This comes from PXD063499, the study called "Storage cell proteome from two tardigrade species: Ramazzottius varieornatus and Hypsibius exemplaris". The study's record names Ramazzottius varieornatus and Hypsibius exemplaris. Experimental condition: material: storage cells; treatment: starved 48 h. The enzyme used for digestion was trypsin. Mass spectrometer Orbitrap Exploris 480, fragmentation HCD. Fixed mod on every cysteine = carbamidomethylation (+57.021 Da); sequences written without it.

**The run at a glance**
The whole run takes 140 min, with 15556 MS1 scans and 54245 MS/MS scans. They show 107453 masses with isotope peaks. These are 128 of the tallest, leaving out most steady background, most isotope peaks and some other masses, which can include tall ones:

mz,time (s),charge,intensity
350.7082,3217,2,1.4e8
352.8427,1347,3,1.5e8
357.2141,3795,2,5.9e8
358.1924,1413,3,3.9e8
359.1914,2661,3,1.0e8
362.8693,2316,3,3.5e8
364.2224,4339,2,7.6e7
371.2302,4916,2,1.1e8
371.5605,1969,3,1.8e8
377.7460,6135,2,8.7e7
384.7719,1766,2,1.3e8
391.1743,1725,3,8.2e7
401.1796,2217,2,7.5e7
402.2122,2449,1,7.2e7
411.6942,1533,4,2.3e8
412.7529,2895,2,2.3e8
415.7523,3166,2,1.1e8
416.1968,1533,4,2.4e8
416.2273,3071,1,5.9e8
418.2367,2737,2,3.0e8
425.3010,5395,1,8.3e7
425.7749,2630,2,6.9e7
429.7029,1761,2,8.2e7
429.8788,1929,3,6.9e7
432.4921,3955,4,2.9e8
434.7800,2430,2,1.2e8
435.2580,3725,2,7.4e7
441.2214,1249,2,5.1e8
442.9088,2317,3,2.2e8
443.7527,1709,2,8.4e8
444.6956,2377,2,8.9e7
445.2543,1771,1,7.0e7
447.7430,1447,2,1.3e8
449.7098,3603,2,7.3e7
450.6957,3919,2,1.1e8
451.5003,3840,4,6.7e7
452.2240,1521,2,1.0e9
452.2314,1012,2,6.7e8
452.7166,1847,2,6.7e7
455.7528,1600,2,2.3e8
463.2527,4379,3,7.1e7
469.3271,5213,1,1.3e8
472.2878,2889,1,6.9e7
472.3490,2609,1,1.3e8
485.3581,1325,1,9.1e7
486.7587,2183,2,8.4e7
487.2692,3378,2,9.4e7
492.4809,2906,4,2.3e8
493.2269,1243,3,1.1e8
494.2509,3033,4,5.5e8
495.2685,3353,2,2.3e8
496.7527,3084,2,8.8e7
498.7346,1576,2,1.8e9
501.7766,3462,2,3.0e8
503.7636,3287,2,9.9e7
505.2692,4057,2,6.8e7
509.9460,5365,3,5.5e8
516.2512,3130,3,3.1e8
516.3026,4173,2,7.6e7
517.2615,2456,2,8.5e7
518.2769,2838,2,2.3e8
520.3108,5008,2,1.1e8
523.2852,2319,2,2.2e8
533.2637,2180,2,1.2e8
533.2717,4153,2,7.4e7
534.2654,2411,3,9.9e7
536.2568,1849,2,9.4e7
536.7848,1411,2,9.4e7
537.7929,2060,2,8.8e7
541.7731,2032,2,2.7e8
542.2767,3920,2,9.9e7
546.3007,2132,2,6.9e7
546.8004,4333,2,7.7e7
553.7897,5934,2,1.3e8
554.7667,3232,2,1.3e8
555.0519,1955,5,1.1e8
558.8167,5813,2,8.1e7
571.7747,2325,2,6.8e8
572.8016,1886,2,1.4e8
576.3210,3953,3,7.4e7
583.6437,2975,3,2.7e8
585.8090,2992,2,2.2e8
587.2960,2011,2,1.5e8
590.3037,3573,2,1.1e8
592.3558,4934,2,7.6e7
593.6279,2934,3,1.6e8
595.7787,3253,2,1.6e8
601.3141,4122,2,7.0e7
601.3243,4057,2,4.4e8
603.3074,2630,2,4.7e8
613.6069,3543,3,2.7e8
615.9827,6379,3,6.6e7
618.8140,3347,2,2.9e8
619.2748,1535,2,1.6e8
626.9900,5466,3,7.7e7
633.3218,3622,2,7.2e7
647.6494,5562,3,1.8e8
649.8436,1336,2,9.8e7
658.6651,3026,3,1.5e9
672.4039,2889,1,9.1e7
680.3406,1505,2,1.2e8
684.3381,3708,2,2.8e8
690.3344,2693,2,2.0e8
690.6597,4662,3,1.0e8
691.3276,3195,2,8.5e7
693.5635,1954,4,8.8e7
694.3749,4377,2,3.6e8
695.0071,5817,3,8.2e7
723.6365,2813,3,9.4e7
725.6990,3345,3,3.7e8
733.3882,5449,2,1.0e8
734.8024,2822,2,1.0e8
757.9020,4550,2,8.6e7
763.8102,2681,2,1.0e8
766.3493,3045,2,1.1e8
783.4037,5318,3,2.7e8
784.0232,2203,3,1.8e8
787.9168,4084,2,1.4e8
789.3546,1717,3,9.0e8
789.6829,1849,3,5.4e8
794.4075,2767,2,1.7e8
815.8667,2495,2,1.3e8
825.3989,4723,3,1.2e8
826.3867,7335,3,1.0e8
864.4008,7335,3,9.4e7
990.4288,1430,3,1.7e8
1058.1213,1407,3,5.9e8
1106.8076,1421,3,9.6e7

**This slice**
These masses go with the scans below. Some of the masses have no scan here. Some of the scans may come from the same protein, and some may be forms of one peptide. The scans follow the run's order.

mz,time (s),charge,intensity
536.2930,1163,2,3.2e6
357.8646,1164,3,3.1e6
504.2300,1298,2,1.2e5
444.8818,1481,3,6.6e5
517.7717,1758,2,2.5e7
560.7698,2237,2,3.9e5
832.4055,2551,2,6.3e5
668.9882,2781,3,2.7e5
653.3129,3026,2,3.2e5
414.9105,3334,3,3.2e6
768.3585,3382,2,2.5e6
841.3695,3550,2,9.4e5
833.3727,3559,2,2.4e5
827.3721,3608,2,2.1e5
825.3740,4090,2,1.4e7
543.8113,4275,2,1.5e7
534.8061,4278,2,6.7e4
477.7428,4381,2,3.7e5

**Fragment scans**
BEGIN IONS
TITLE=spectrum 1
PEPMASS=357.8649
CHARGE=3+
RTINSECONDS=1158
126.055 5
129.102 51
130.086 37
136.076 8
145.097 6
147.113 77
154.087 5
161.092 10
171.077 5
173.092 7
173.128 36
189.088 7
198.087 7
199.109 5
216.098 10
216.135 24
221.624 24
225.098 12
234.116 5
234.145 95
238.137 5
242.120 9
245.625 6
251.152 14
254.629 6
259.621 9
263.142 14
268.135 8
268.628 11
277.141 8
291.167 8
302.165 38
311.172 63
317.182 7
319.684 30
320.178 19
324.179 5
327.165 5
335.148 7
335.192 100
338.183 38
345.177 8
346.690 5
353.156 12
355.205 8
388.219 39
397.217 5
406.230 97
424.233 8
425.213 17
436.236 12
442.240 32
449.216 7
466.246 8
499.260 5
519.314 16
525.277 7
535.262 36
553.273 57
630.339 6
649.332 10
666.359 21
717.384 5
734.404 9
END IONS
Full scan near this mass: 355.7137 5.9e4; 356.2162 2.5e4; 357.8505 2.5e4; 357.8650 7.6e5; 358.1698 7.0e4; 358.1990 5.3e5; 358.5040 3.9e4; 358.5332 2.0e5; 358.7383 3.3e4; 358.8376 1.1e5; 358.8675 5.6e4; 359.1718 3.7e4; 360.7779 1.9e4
Peptide: SLHSQLATSK, 99%
Peak identities: y1-H2O = 129.102, y1-NH3 = 130.086, int. AT-CO = 145.097, y1 = 147.113, int. TS-CO = 161.092, int. TS-H2O = 171.077, int. AT = 173.092, a2 = 173.128, int. TS = 189.088, int. SQ-H2O = 198.087, int. SQ = 216.098, y2-H2O = 216.135, int. HS = 225.098, y2 = 234.145, int. LH = 251.152, b5-H2O²⁺ = 268.135, b5-NH3²⁺ = 268.628, b5²⁺ = 277.141, y3-H2O = 317.182, int. HSQ-H2O = 335.148, y3 = 335.192, b3 = 338.183, int. HSQ = 353.156, y4-H2O = 388.219, a4 = 397.217, y4 = 406.230, b4 = 425.213, y8²⁺ = 436.236, y5 = 519.314, a5 = 525.277, b5-H2O = 535.262, b5 = 553.273, b6-NH3 = 649.332, b6 = 666.359, y7-NH3 = 717.384, y7 = 734.404

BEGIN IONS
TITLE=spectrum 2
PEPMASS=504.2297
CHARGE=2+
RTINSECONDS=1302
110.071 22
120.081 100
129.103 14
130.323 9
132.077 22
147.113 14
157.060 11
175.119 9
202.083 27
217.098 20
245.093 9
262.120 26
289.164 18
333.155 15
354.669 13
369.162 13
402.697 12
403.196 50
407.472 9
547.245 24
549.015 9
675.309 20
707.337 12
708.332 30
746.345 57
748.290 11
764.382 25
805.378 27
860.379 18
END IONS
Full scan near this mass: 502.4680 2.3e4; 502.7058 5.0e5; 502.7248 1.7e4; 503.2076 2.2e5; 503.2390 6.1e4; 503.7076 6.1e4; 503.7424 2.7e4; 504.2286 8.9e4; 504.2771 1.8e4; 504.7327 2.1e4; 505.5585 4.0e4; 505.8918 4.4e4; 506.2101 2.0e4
Peptide: FNAQEENR, 99%
Peak identities: immonium F = 120.081, y1 = 175.119, b2-NH3 = 245.093, b2 = 262.120, y2 = 289.164, b3 = 333.155, y4 = 547.245, y5 = 675.309, y6 = 746.345, y7 = 860.379

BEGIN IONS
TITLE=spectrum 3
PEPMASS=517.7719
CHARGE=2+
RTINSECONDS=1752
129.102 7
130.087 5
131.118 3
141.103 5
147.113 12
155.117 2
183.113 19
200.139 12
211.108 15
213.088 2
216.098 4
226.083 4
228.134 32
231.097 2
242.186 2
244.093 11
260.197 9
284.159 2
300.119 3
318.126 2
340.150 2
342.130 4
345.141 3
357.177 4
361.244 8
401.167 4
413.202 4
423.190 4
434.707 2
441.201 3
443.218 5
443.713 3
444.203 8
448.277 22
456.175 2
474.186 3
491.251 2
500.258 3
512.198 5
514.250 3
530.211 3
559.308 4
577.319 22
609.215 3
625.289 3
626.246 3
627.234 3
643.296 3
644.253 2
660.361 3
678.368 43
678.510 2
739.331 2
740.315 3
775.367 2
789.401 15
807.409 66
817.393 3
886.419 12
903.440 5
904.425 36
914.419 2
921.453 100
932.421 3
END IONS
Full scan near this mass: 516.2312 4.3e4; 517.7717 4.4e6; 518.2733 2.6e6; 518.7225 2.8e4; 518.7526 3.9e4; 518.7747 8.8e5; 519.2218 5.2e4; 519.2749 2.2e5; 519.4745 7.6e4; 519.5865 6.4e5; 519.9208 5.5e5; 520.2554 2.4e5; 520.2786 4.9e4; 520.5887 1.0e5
Peptide: INETESTLK, 99%
Peak identities: y1-H2O = 129.102, y1-NH3 = 130.087, y1 = 147.113, a2 = 200.139, b2-NH3 = 211.108, int. ET-H2O = 213.088, int. NE-CO = 216.098, int. NE-H2O = 226.083, b2 = 228.134, int. ET = 231.097, y2-H2O = 242.186, int. NE = 244.093, y2 = 260.197, b3-NH3 = 340.150, int. NET = 345.141, b3 = 357.177, y3 = 361.244, b4-NH3 = 441.201, y4 = 448.277, int. NETE = 474.186, y5-H2O = 559.308, y5 = 577.319, y6-H2O = 660.361, y6 = 678.368, y7-H2O = 789.401, y7 = 807.409, y8-H2O = 903.440, y8-NH3 = 904.425, y8 = 921.453

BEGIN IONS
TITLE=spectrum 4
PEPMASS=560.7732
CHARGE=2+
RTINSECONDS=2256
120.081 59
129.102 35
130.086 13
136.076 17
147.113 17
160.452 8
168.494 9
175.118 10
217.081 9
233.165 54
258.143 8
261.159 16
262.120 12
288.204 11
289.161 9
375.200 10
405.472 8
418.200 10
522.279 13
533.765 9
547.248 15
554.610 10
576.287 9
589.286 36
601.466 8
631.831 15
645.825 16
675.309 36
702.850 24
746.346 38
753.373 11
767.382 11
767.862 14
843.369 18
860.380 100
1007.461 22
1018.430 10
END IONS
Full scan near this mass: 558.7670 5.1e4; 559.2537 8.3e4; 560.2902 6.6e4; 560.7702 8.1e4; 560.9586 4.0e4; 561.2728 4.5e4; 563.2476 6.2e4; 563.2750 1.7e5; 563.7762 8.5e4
Against scan 2, the neutral mass is about 113.09 Da heavier. Recurring here: that scan's y1, y2, y4, y5, y6 and y7. Moved by the same mass: scan 2's b2 to 375.200 (b3 here).
Peptide: LFNAQEENR, 99%
Peak identities: immonium F = 120.081, y1 = 175.118, a2 = 233.165, b2 = 261.159, int. FN = 262.120, y2 = 289.161, b3 = 375.200, y3 = 418.200, y4 = 547.248, y5 = 675.309, y6 = 746.346, y7-NH3 = 843.369, y7 = 860.380, y8 = 1007.461

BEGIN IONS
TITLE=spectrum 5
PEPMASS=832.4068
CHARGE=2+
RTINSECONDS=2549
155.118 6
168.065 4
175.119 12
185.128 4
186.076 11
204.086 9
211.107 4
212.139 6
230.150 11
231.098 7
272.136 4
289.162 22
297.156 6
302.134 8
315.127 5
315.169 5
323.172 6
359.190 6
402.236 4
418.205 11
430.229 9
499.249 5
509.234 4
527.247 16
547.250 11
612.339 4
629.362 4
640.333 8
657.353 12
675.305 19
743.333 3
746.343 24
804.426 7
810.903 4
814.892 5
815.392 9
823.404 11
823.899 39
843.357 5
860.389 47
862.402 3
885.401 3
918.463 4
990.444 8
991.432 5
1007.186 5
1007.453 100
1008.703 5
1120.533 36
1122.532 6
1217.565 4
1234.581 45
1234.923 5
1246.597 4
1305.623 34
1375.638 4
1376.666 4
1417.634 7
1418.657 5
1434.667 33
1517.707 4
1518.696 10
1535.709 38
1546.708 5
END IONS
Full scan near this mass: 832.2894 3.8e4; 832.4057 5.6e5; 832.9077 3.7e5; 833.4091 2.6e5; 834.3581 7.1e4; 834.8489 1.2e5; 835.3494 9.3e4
Relative to scan 4, the neutral mass is about 543.27 Da heavier. The peaks in common include that scan's y1, y2, y3, y4, y5, y6, y7 and y8. Shifted by that mass: that scan's b2 to 804.426 (b7 here), b3 to 918.463 (b8 here).
Peptide: KTEANLFNAQEENR, 99%
Peak identities: y1 = 175.119, b2-H2O = 212.139, b2 = 230.150, int. TE = 231.098, y2-NH3 = 272.136, y2 = 289.162, int. TEA = 302.134, int. EAN = 315.127, b3 = 359.190, a4 = 402.236, y3 = 418.205, b4 = 430.229, b5-NH3 = 527.247, y4 = 547.250, a6 = 629.362, b6-NH3 = 640.333, b6 = 657.353, y5 = 675.305, y6 = 746.343, b7 = 804.426, parent-H2O²⁺ = 823.404, parent-NH3²⁺ = 823.899, y7-NH3 = 843.357, y7 = 860.389, b8 = 918.463, y8 = 1007.453, y9 = 1120.533, y10-NH3 = 1217.565, y10 = 1234.581, b11 = 1246.597, y11 = 1305.623, b12 = 1375.638, y12-NH3 = 1417.634, y12 = 1434.667, y13-H2O = 1517.707, y13-NH3 = 1518.696, y13 = 1535.709

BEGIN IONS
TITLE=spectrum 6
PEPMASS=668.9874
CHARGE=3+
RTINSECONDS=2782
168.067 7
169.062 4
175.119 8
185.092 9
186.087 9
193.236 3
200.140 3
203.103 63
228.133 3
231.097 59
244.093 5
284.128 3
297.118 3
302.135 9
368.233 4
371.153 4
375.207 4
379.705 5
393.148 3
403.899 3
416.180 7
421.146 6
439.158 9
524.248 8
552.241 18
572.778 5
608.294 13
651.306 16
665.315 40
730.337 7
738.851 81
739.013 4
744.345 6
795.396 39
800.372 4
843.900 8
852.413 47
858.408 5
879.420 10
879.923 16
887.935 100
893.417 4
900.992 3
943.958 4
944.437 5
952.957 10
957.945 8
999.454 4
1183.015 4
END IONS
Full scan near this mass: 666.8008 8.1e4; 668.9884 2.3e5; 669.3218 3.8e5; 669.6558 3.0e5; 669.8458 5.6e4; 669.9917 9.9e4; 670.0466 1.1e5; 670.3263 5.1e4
Peptide: TEANLFNAQEENRANQR, 99%
Peak identities: y1 = 175.119, int. AN = 186.087, int. NL-CO = 200.140, a2 = 203.103, int. NL = 228.133, b2 = 231.097, int. EN = 244.093, b3-H2O = 284.128, b3 = 302.135, y6²⁺ = 379.705, b4 = 416.180, y9²⁺ = 572.778, y10²⁺ = 608.294, y11²⁺ = 665.315, y12-NH3²⁺ = 730.337, y12²⁺ = 738.851, y13²⁺ = 795.396, y14-NH3²⁺ = 843.900, y14²⁺ = 852.413, y15-NH3²⁺ = 879.420, y15-NH3²⁺ iso1 = 879.923, y15²⁺ = 887.935, y8-NH3 = 999.454

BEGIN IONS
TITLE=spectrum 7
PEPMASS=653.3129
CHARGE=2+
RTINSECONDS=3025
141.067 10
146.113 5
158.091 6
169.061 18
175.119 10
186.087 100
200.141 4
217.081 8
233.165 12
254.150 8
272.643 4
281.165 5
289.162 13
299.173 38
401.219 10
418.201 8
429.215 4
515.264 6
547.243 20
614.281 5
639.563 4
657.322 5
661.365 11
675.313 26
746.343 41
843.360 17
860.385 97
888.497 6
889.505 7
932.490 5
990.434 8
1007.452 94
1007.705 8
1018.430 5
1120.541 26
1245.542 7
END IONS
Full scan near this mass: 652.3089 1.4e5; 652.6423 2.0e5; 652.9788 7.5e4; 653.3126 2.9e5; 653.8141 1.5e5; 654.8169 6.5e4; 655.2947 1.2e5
Against scan 4, this peptide measures about 185.08 Da heavier. The peaks in common include that scan's y1, y2, y3, y4, y5, y6, y7 and y8.
Peptide: ANLFNAQEENR, 99%
Peak identities: a2 = 158.091, b2-NH3 = 169.061, y1 = 175.119, b2 = 186.087, b3-H2O = 281.165, y2 = 289.162, b3 = 299.173, y3 = 418.201, b4-NH3 = 429.215, y4 = 547.243, y5 = 675.313, y6 = 746.343, y7-NH3 = 843.360, y7 = 860.385, y8-NH3 = 990.434, y8 = 1007.452, y9 = 1120.541

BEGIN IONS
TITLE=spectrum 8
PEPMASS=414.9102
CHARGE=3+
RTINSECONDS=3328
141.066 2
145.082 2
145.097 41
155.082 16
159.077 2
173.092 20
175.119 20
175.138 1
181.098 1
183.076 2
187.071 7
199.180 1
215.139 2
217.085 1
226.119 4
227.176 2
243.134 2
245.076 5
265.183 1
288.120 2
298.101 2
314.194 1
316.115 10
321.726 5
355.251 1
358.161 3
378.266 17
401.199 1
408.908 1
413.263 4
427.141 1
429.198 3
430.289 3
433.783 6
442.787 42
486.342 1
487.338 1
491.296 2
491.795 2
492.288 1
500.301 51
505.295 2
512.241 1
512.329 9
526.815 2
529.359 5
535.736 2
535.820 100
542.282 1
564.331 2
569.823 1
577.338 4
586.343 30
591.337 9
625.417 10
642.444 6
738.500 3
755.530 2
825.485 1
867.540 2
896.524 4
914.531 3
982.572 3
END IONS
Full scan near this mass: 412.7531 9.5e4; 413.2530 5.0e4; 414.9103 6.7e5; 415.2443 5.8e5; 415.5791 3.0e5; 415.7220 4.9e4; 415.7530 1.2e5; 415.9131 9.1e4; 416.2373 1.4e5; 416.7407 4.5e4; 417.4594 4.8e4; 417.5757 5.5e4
Peptide: ATADELLVVRR, 99%
Peak identities: a2 = 145.097, b2-H2O = 155.082, int. AD-CO = 159.077, b2 = 173.092, y1 = 175.119, int. AD = 187.071, int. LL-CO = 199.180, int. EL-CO = 215.139, b3-H2O = 226.119, int. LL = 227.176, int. EL = 243.134, int. DE = 245.076, y4²⁺ = 265.183, int. TAD = 288.120, int. ADE-H2O = 298.101, y2-NH3 = 314.194, int. ADE = 316.115, y5²⁺ = 321.726, int. DEL = 358.161, y6²⁺ = 378.266, parent-H2O³⁺ = 408.908, y3-NH3 = 413.263, int. ADEL = 429.198, y3 = 430.289, y7-H2O²⁺ = 433.783, y7²⁺ = 442.787, y8-H2O²⁺ = 491.296, y8²⁺ = 500.301, y4-NH3 = 512.329, y9-H2O²⁺ = 526.815, y4 = 529.359, y9²⁺ = 535.820, y10-H2O²⁺ = 577.338, y10²⁺ = 586.343, y5-NH3 = 625.417, y5 = 642.444, y6-NH3 = 738.500, y6 = 755.530, y7-NH3 = 867.540, y8-NH3 = 982.572

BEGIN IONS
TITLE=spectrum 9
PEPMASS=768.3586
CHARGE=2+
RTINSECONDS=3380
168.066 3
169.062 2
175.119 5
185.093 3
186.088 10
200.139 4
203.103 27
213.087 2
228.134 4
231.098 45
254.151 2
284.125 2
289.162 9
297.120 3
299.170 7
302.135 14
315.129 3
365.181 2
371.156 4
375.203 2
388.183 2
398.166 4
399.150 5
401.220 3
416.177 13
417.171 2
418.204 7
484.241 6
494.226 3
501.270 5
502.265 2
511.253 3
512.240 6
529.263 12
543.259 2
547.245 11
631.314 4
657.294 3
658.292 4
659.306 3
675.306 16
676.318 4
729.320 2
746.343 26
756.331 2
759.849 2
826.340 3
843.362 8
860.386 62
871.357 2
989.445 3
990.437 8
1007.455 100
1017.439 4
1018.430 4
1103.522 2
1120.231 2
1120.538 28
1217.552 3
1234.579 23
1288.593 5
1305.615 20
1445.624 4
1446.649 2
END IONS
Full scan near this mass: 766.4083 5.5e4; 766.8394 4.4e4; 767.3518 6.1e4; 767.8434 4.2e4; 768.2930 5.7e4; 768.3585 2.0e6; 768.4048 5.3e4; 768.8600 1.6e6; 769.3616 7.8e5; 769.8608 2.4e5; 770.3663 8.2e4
Relative to scan 5, the neutral mass is about 128.10 Da lighter. Shared peaks include scan 5's y4, y5, y6, y7, y8, y9, y10 and y11. Shifted by that mass: scan 5's b3 to 231.098 (b2 here), b4 to 302.135 (b3 here), b6 to 529.263 (b5 here).
Peptide: TEANLFNAQEENR, 99%
Peak identities: y1 = 175.119, int. AN = 186.088, int. NL-CO = 200.139, a2 = 203.103, b2-H2O = 213.087, int. NL = 228.134, b2 = 231.098, b3-H2O = 284.125, y2 = 289.162, int. EAN-H2O = 297.120, int. ANL = 299.170, b3 = 302.135, int. EAN = 315.129, int. NLF = 375.203, a4 = 388.183, b4-H2O = 398.166, b4-NH3 = 399.150, b4 = 416.177, y3 = 418.204, a5 = 501.270, b5-H2O = 511.253, b5-NH3 = 512.240, b5 = 529.263, y4 = 547.245, y5-H2O = 657.294, b6-NH3 = 659.306, y5 = 675.306, y6-NH3 = 729.320, y6 = 746.343, parent-NH3²⁺ = 759.849, y7-NH3 = 843.362, y7 = 860.386, y8-H2O = 989.445, y8-NH3 = 990.437, y8 = 1007.455, y9-NH3 = 1103.522, y9 = 1120.538, y10-NH3 = 1217.552, y10 = 1234.579, y11-NH3 = 1288.593, y11 = 1305.615

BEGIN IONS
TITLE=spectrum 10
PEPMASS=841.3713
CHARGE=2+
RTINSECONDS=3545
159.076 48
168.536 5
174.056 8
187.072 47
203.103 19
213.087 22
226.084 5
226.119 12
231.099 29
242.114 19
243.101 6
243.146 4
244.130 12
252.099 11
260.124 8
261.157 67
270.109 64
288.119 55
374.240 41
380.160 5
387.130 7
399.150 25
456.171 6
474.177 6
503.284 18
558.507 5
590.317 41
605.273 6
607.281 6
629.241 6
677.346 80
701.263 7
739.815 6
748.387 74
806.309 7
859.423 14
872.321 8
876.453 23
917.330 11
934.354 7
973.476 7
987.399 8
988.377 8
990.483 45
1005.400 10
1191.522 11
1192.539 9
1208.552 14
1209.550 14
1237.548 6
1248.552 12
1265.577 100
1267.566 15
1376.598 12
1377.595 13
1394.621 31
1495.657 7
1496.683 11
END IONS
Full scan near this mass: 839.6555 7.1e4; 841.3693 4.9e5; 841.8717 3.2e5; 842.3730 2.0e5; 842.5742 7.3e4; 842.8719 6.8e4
Peptide: DATEGW[Dioxidation]NQASSELNK, 90%
Peak identities: a2 = 159.076, b2 = 187.072, int. TE-CO = 203.103, int. TE-H2O = 213.087, int. TE = 231.099, y2-H2O = 243.146, y2-NH3 = 244.130, a3 = 260.124, y2 = 261.157, b3-H2O = 270.109, b3 = 288.119, y3 = 374.240, b4-H2O = 399.150, b5-H2O = 456.171, b5 = 474.177, y4 = 503.284, y5 = 590.317, y6 = 677.346, y13-NH3²⁺ = 739.815, y7 = 748.387, b7 = 806.309, y8-NH3 = 859.423, y8 = 876.453, b8-NH3 = 917.330, b8 = 934.354, y9-NH3 = 973.476, b9-NH3 = 988.377, y9 = 990.483, b9 = 1005.400, y10-NH3 = 1191.522, y10 = 1208.552, y10 iso1 = 1209.550, y11-NH3 = 1248.552, y11 = 1265.577, y12-H2O = 1376.598, y12-NH3 = 1377.595, y12 = 1394.621, y13 = 1495.657

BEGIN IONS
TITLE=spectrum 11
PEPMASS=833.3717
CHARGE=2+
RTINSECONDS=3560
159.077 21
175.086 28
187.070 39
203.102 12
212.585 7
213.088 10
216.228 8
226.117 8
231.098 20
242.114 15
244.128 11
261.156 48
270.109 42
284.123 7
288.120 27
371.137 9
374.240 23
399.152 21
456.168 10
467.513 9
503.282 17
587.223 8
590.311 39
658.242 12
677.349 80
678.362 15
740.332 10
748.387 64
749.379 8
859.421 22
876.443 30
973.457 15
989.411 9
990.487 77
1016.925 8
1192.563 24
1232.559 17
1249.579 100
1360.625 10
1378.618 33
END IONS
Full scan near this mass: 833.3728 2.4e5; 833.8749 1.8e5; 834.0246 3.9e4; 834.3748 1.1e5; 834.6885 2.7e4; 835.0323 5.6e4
Compared with scan 10, the neutral mass is about 16.00 Da lighter. The peaks in common include scan 10's y2, y3, y4, y5, y6, y7, y8 and y9. Shifted by that mass: that scan's b9 to 989.411, y10 to 1192.563, y11 to 1249.579, y12 to 1378.618.
Peptide: DATEGW[Oxidation]NQASSELNK, 90%
Peak identities: a2 = 159.077, b2 = 187.070, int. TE-CO = 203.102, int. TE-H2O = 213.088, int. TE = 231.098, y2-NH3 = 244.128, y2 = 261.156, b3-H2O = 270.109, b3 = 288.120, y3 = 374.240, b4-H2O = 399.152, b5-H2O = 456.168, y4 = 503.282, y5 = 590.311, b6-H2O = 658.242, y6 = 677.349, y13²⁺ = 740.332, y7 = 748.387, y8-NH3 = 859.421, y8 = 876.443, y9-NH3 = 973.457, b9 = 989.411, y9 = 990.487, y10 = 1192.563, y11-NH3 = 1232.559, y11 = 1249.579, y12-H2O = 1360.625, y12 = 1378.618

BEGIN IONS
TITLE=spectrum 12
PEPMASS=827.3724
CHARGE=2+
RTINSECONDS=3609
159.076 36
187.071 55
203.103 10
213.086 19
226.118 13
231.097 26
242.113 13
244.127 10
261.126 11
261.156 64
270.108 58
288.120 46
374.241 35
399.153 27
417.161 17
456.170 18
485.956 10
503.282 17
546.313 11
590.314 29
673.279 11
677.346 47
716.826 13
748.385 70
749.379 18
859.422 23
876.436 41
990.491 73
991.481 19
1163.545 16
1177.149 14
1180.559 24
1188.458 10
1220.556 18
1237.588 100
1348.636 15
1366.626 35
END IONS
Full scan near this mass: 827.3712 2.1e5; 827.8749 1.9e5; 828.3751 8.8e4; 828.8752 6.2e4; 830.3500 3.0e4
Relative to scan 11, the neutral mass is about 12.00 Da lighter. Shared peaks include scan 11's y2, y3, y4, y5, y6, y7, y8 and y9. Shifted by that mass: scan 11's y10 to 1180.559, y11 to 1237.588, y12 to 1366.626.
Peptide: DATEGW[Trp->Kynurenin]NQASSELNK, 90%
Peak identities: a2 = 159.076, b2 = 187.071, int. TE-CO = 203.103, int. TE-H2O = 213.086, int. TE = 231.097, y2-NH3 = 244.127, y2 = 261.156, b3-H2O = 270.108, b3 = 288.120, y3 = 374.241, b4-H2O = 399.153, b4 = 417.161, b5-H2O = 456.170, y4 = 503.282, y5 = 590.314, y6 = 677.346, y7 = 748.385, y8-NH3 = 859.422, y8 = 876.436, y9 = 990.491, y10-NH3 = 1163.545, y10 = 1180.559, y11-NH3 = 1220.556, y11 = 1237.588, y12 = 1366.626

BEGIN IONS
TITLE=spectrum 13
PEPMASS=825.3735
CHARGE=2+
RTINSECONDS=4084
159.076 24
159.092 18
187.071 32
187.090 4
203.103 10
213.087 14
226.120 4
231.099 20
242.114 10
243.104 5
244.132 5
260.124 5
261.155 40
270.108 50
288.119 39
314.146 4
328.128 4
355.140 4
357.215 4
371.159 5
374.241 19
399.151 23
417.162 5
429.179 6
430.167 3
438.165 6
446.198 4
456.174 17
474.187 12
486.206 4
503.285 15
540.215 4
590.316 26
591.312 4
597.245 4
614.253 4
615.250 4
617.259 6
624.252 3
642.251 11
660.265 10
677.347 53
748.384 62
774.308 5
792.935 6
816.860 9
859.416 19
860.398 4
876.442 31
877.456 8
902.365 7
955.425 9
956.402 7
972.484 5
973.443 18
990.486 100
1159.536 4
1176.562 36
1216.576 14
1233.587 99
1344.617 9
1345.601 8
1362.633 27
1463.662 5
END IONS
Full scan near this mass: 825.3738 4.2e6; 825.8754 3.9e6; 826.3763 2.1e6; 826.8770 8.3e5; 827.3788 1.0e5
Compared with scan 12, the neutral mass is about 4.00 Da lighter. The peaks in common include that scan's y2, y3, y4, y5, y6, y7, y8 and y9. Moved by the same mass: scan 12's y10 to 1176.562, y11 to 1233.587, y12 to 1362.633.
Peptide: DATEGWNQASSELNK, 99%
Peak identities: a2 = 159.076, immonium W = 159.092, b2 = 187.071, int. TE-CO = 203.103, int. TE-H2O = 213.087, int. TE = 231.099, y2-NH3 = 244.132, a3 = 260.124, y2 = 261.155, b3-H2O = 270.108, b3 = 288.119, int. NQA = 314.146, y3-NH3 = 357.215, y3 = 374.241, b4-H2O = 399.151, b4 = 417.162, b5-H2O = 456.174, b5 = 474.187, int. GWNQ = 486.206, y4 = 503.285, y5 = 590.316, b6-H2O = 642.251, b6 = 660.265, y6 = 677.347, y7 = 748.384, b7 = 774.308, parent-NH3²⁺ = 816.860, y8-NH3 = 859.416, y8 = 876.442, b8 = 902.365, y9-H2O = 972.484, y9 = 990.486, y10-NH3 = 1159.536, y10 = 1176.562, y11 = 1233.587, y12-H2O = 1344.617, y12-NH3 = 1345.601, y12 = 1362.633, y13 = 1463.662

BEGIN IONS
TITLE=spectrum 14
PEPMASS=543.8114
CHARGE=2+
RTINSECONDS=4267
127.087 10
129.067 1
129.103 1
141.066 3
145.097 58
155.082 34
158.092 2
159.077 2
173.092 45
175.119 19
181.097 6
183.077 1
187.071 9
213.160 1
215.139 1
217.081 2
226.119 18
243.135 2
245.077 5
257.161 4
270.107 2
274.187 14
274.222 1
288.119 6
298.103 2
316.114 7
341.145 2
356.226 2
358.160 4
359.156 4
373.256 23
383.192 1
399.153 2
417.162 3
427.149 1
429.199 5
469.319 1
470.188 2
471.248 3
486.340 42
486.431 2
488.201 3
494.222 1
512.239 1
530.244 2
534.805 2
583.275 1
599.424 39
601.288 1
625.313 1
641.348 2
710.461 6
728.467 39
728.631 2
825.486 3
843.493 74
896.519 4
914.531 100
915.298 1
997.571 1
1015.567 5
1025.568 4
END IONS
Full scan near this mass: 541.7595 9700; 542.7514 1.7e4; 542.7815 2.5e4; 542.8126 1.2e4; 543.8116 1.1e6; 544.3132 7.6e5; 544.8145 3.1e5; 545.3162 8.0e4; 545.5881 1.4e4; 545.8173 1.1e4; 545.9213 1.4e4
Against scan 8, the neutral mass is about 156.10 Da lighter. The peaks in common include that scan's b2 and y1. Shifted by that mass: that scan's y3 to 274.187 (y2 here), y4 to 373.256 (y3 here), y5 to 486.340 (y4 here), y6 to 599.424 (y5 here).
Peptide: ATADELLVVR, 99%
Peak identities: a2 = 145.097, b2-H2O = 155.082, y1-NH3 = 158.092, int. AD-CO = 159.077, b2 = 173.092, y1 = 175.119, int. AD = 187.071, int. LV = 213.160, int. EL-CO = 215.139, int. DE-CO = 217.081, b3-H2O = 226.119, int. EL = 243.135, int. DE = 245.077, y2-NH3 = 257.161, int. TAD-H2O = 270.107, y2 = 274.187, int. TAD = 288.119, int. ADE-H2O = 298.103, int. ADE = 316.114, b4-H2O = 341.145, y3-NH3 = 356.226, int. DEL = 358.160, b4 = 359.156, y3 = 373.256, int. TADE = 417.162, int. ADEL = 429.199, b5-H2O = 470.188, int. DELL = 471.248, y4 = 486.340, b5 = 488.201, parent-H2O²⁺ = 534.805, b6-H2O = 583.275, y5 = 599.424, b6 = 601.288, y6-H2O = 710.461, y6 = 728.467, y7-H2O = 825.486, y7 = 843.493, y8-H2O = 896.519, y8 = 914.531, y9-H2O = 997.571

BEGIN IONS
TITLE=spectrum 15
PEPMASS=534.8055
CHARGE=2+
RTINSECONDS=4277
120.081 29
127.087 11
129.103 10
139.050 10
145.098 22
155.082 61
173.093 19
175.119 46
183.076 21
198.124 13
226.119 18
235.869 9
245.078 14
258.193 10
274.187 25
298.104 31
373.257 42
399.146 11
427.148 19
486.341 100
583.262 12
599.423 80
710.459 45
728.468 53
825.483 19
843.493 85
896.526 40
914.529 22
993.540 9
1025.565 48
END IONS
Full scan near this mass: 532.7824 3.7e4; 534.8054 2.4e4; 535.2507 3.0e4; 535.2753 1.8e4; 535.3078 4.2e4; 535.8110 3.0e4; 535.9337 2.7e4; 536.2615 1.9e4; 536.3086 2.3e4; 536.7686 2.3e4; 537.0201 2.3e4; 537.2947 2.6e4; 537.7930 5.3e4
Peptide: ATAD[Dehydrated]ELLVVR, 40%; alternatively ATADE[Dehydrated]LLVVR, 20%; alternatively AT[Dehydrated]ADELLVVR, 20%
Peak identities, taking the likeliest candidate: a2 = 145.098, b2-H2O = 155.082, b2 = 173.093, y1 = 175.119, b3-H2O = 226.119, y2 = 274.187, int. AD[Dehydrated]E = 298.104, y3 = 373.257, y4 = 486.341, y5 = 599.423, y6-H2O = 710.459, y6 = 728.468, y7 = 825.483, y8 = 896.526

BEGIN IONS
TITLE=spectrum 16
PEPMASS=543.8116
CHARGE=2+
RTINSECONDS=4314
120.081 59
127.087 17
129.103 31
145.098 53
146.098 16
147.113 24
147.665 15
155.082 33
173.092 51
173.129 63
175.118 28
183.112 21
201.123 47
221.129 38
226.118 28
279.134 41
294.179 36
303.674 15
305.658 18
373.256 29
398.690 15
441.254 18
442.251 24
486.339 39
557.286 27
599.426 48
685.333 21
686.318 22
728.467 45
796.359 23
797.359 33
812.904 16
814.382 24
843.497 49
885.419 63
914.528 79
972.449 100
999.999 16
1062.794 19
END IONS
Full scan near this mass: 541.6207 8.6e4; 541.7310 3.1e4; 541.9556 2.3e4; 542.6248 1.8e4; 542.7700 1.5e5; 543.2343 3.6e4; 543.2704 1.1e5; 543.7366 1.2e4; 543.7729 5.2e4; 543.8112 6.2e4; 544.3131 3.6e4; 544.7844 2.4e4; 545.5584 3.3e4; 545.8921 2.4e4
The same precursor as scan 14. Recurring here: that scan's b2, y1, y3, y4, y5, y6, y7 and y8.
Peptide: ATADELLVVR, 99%
Peak identities: a2 = 145.098, b2-H2O = 155.082, b2 = 173.092, y1 = 175.118, b3-H2O = 226.118, y3 = 373.256, y4 = 486.339, y5 = 599.426, y6 = 728.467, y7 = 843.497, y8 = 914.528

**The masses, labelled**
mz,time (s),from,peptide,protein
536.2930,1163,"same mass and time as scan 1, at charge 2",SLHSQLATSK,Uncharacterized protein (A0A1D1UZ04)
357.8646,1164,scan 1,SLHSQLATSK,Uncharacterized protein (A0A1D1UZ04)
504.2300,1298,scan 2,FNAQEENR,Uncharacterized protein (A0A1D1UZ04)
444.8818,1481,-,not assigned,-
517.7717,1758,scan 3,INETESTLK,Uncharacterized protein (A0A1D1UZ04)
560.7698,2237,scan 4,LFNAQEENR,Uncharacterized protein (A0A1D1UZ04)
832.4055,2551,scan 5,KTEANLFNAQEENR,Uncharacterized protein (A0A1D1UZ04)
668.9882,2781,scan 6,TEANLFNAQEENRANQR,Uncharacterized protein (A0A1D1UZ04)
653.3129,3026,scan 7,ANLFNAQEENR,Uncharacterized protein (A0A1D1UZ04)
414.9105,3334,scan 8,ATADELLVVRR,Uncharacterized protein (A0A1D1UZ04)
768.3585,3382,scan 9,TEANLFNAQEENR,Uncharacterized protein (A0A1D1UZ04)
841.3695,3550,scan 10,DATEGW[Dioxidation]NQASSELNK,Uncharacterized protein (A0A1D1UZ04)
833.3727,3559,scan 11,DATEGW[Oxidation]NQASSELNK,Uncharacterized protein (A0A1D1UZ04)
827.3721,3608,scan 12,DATEGW[Trp->Kynurenin]NQASSELNK,Uncharacterized protein (A0A1D1UZ04)
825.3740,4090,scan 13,DATEGWNQASSELNK,Uncharacterized protein (A0A1D1UZ04)
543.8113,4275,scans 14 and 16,ATADELLVVR,Uncharacterized protein (A0A1D1UZ04)
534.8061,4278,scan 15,ATAD[Dehydrated]ELLVVR (site uncertain),Uncharacterized protein (A0A1D1UZ04)
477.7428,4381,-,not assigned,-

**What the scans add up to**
- Scans 1, 2, 3, 4, 5, 6, 7, 8, 9, 10, 11, 12, 13, 14, 15 and 16: 11 peptides of Uncharacterized protein (RvY_04649, A0A1D1UZ04). These scans cover residues 193-202, 212-238, 252-266 and 280-290 of its 472 residues.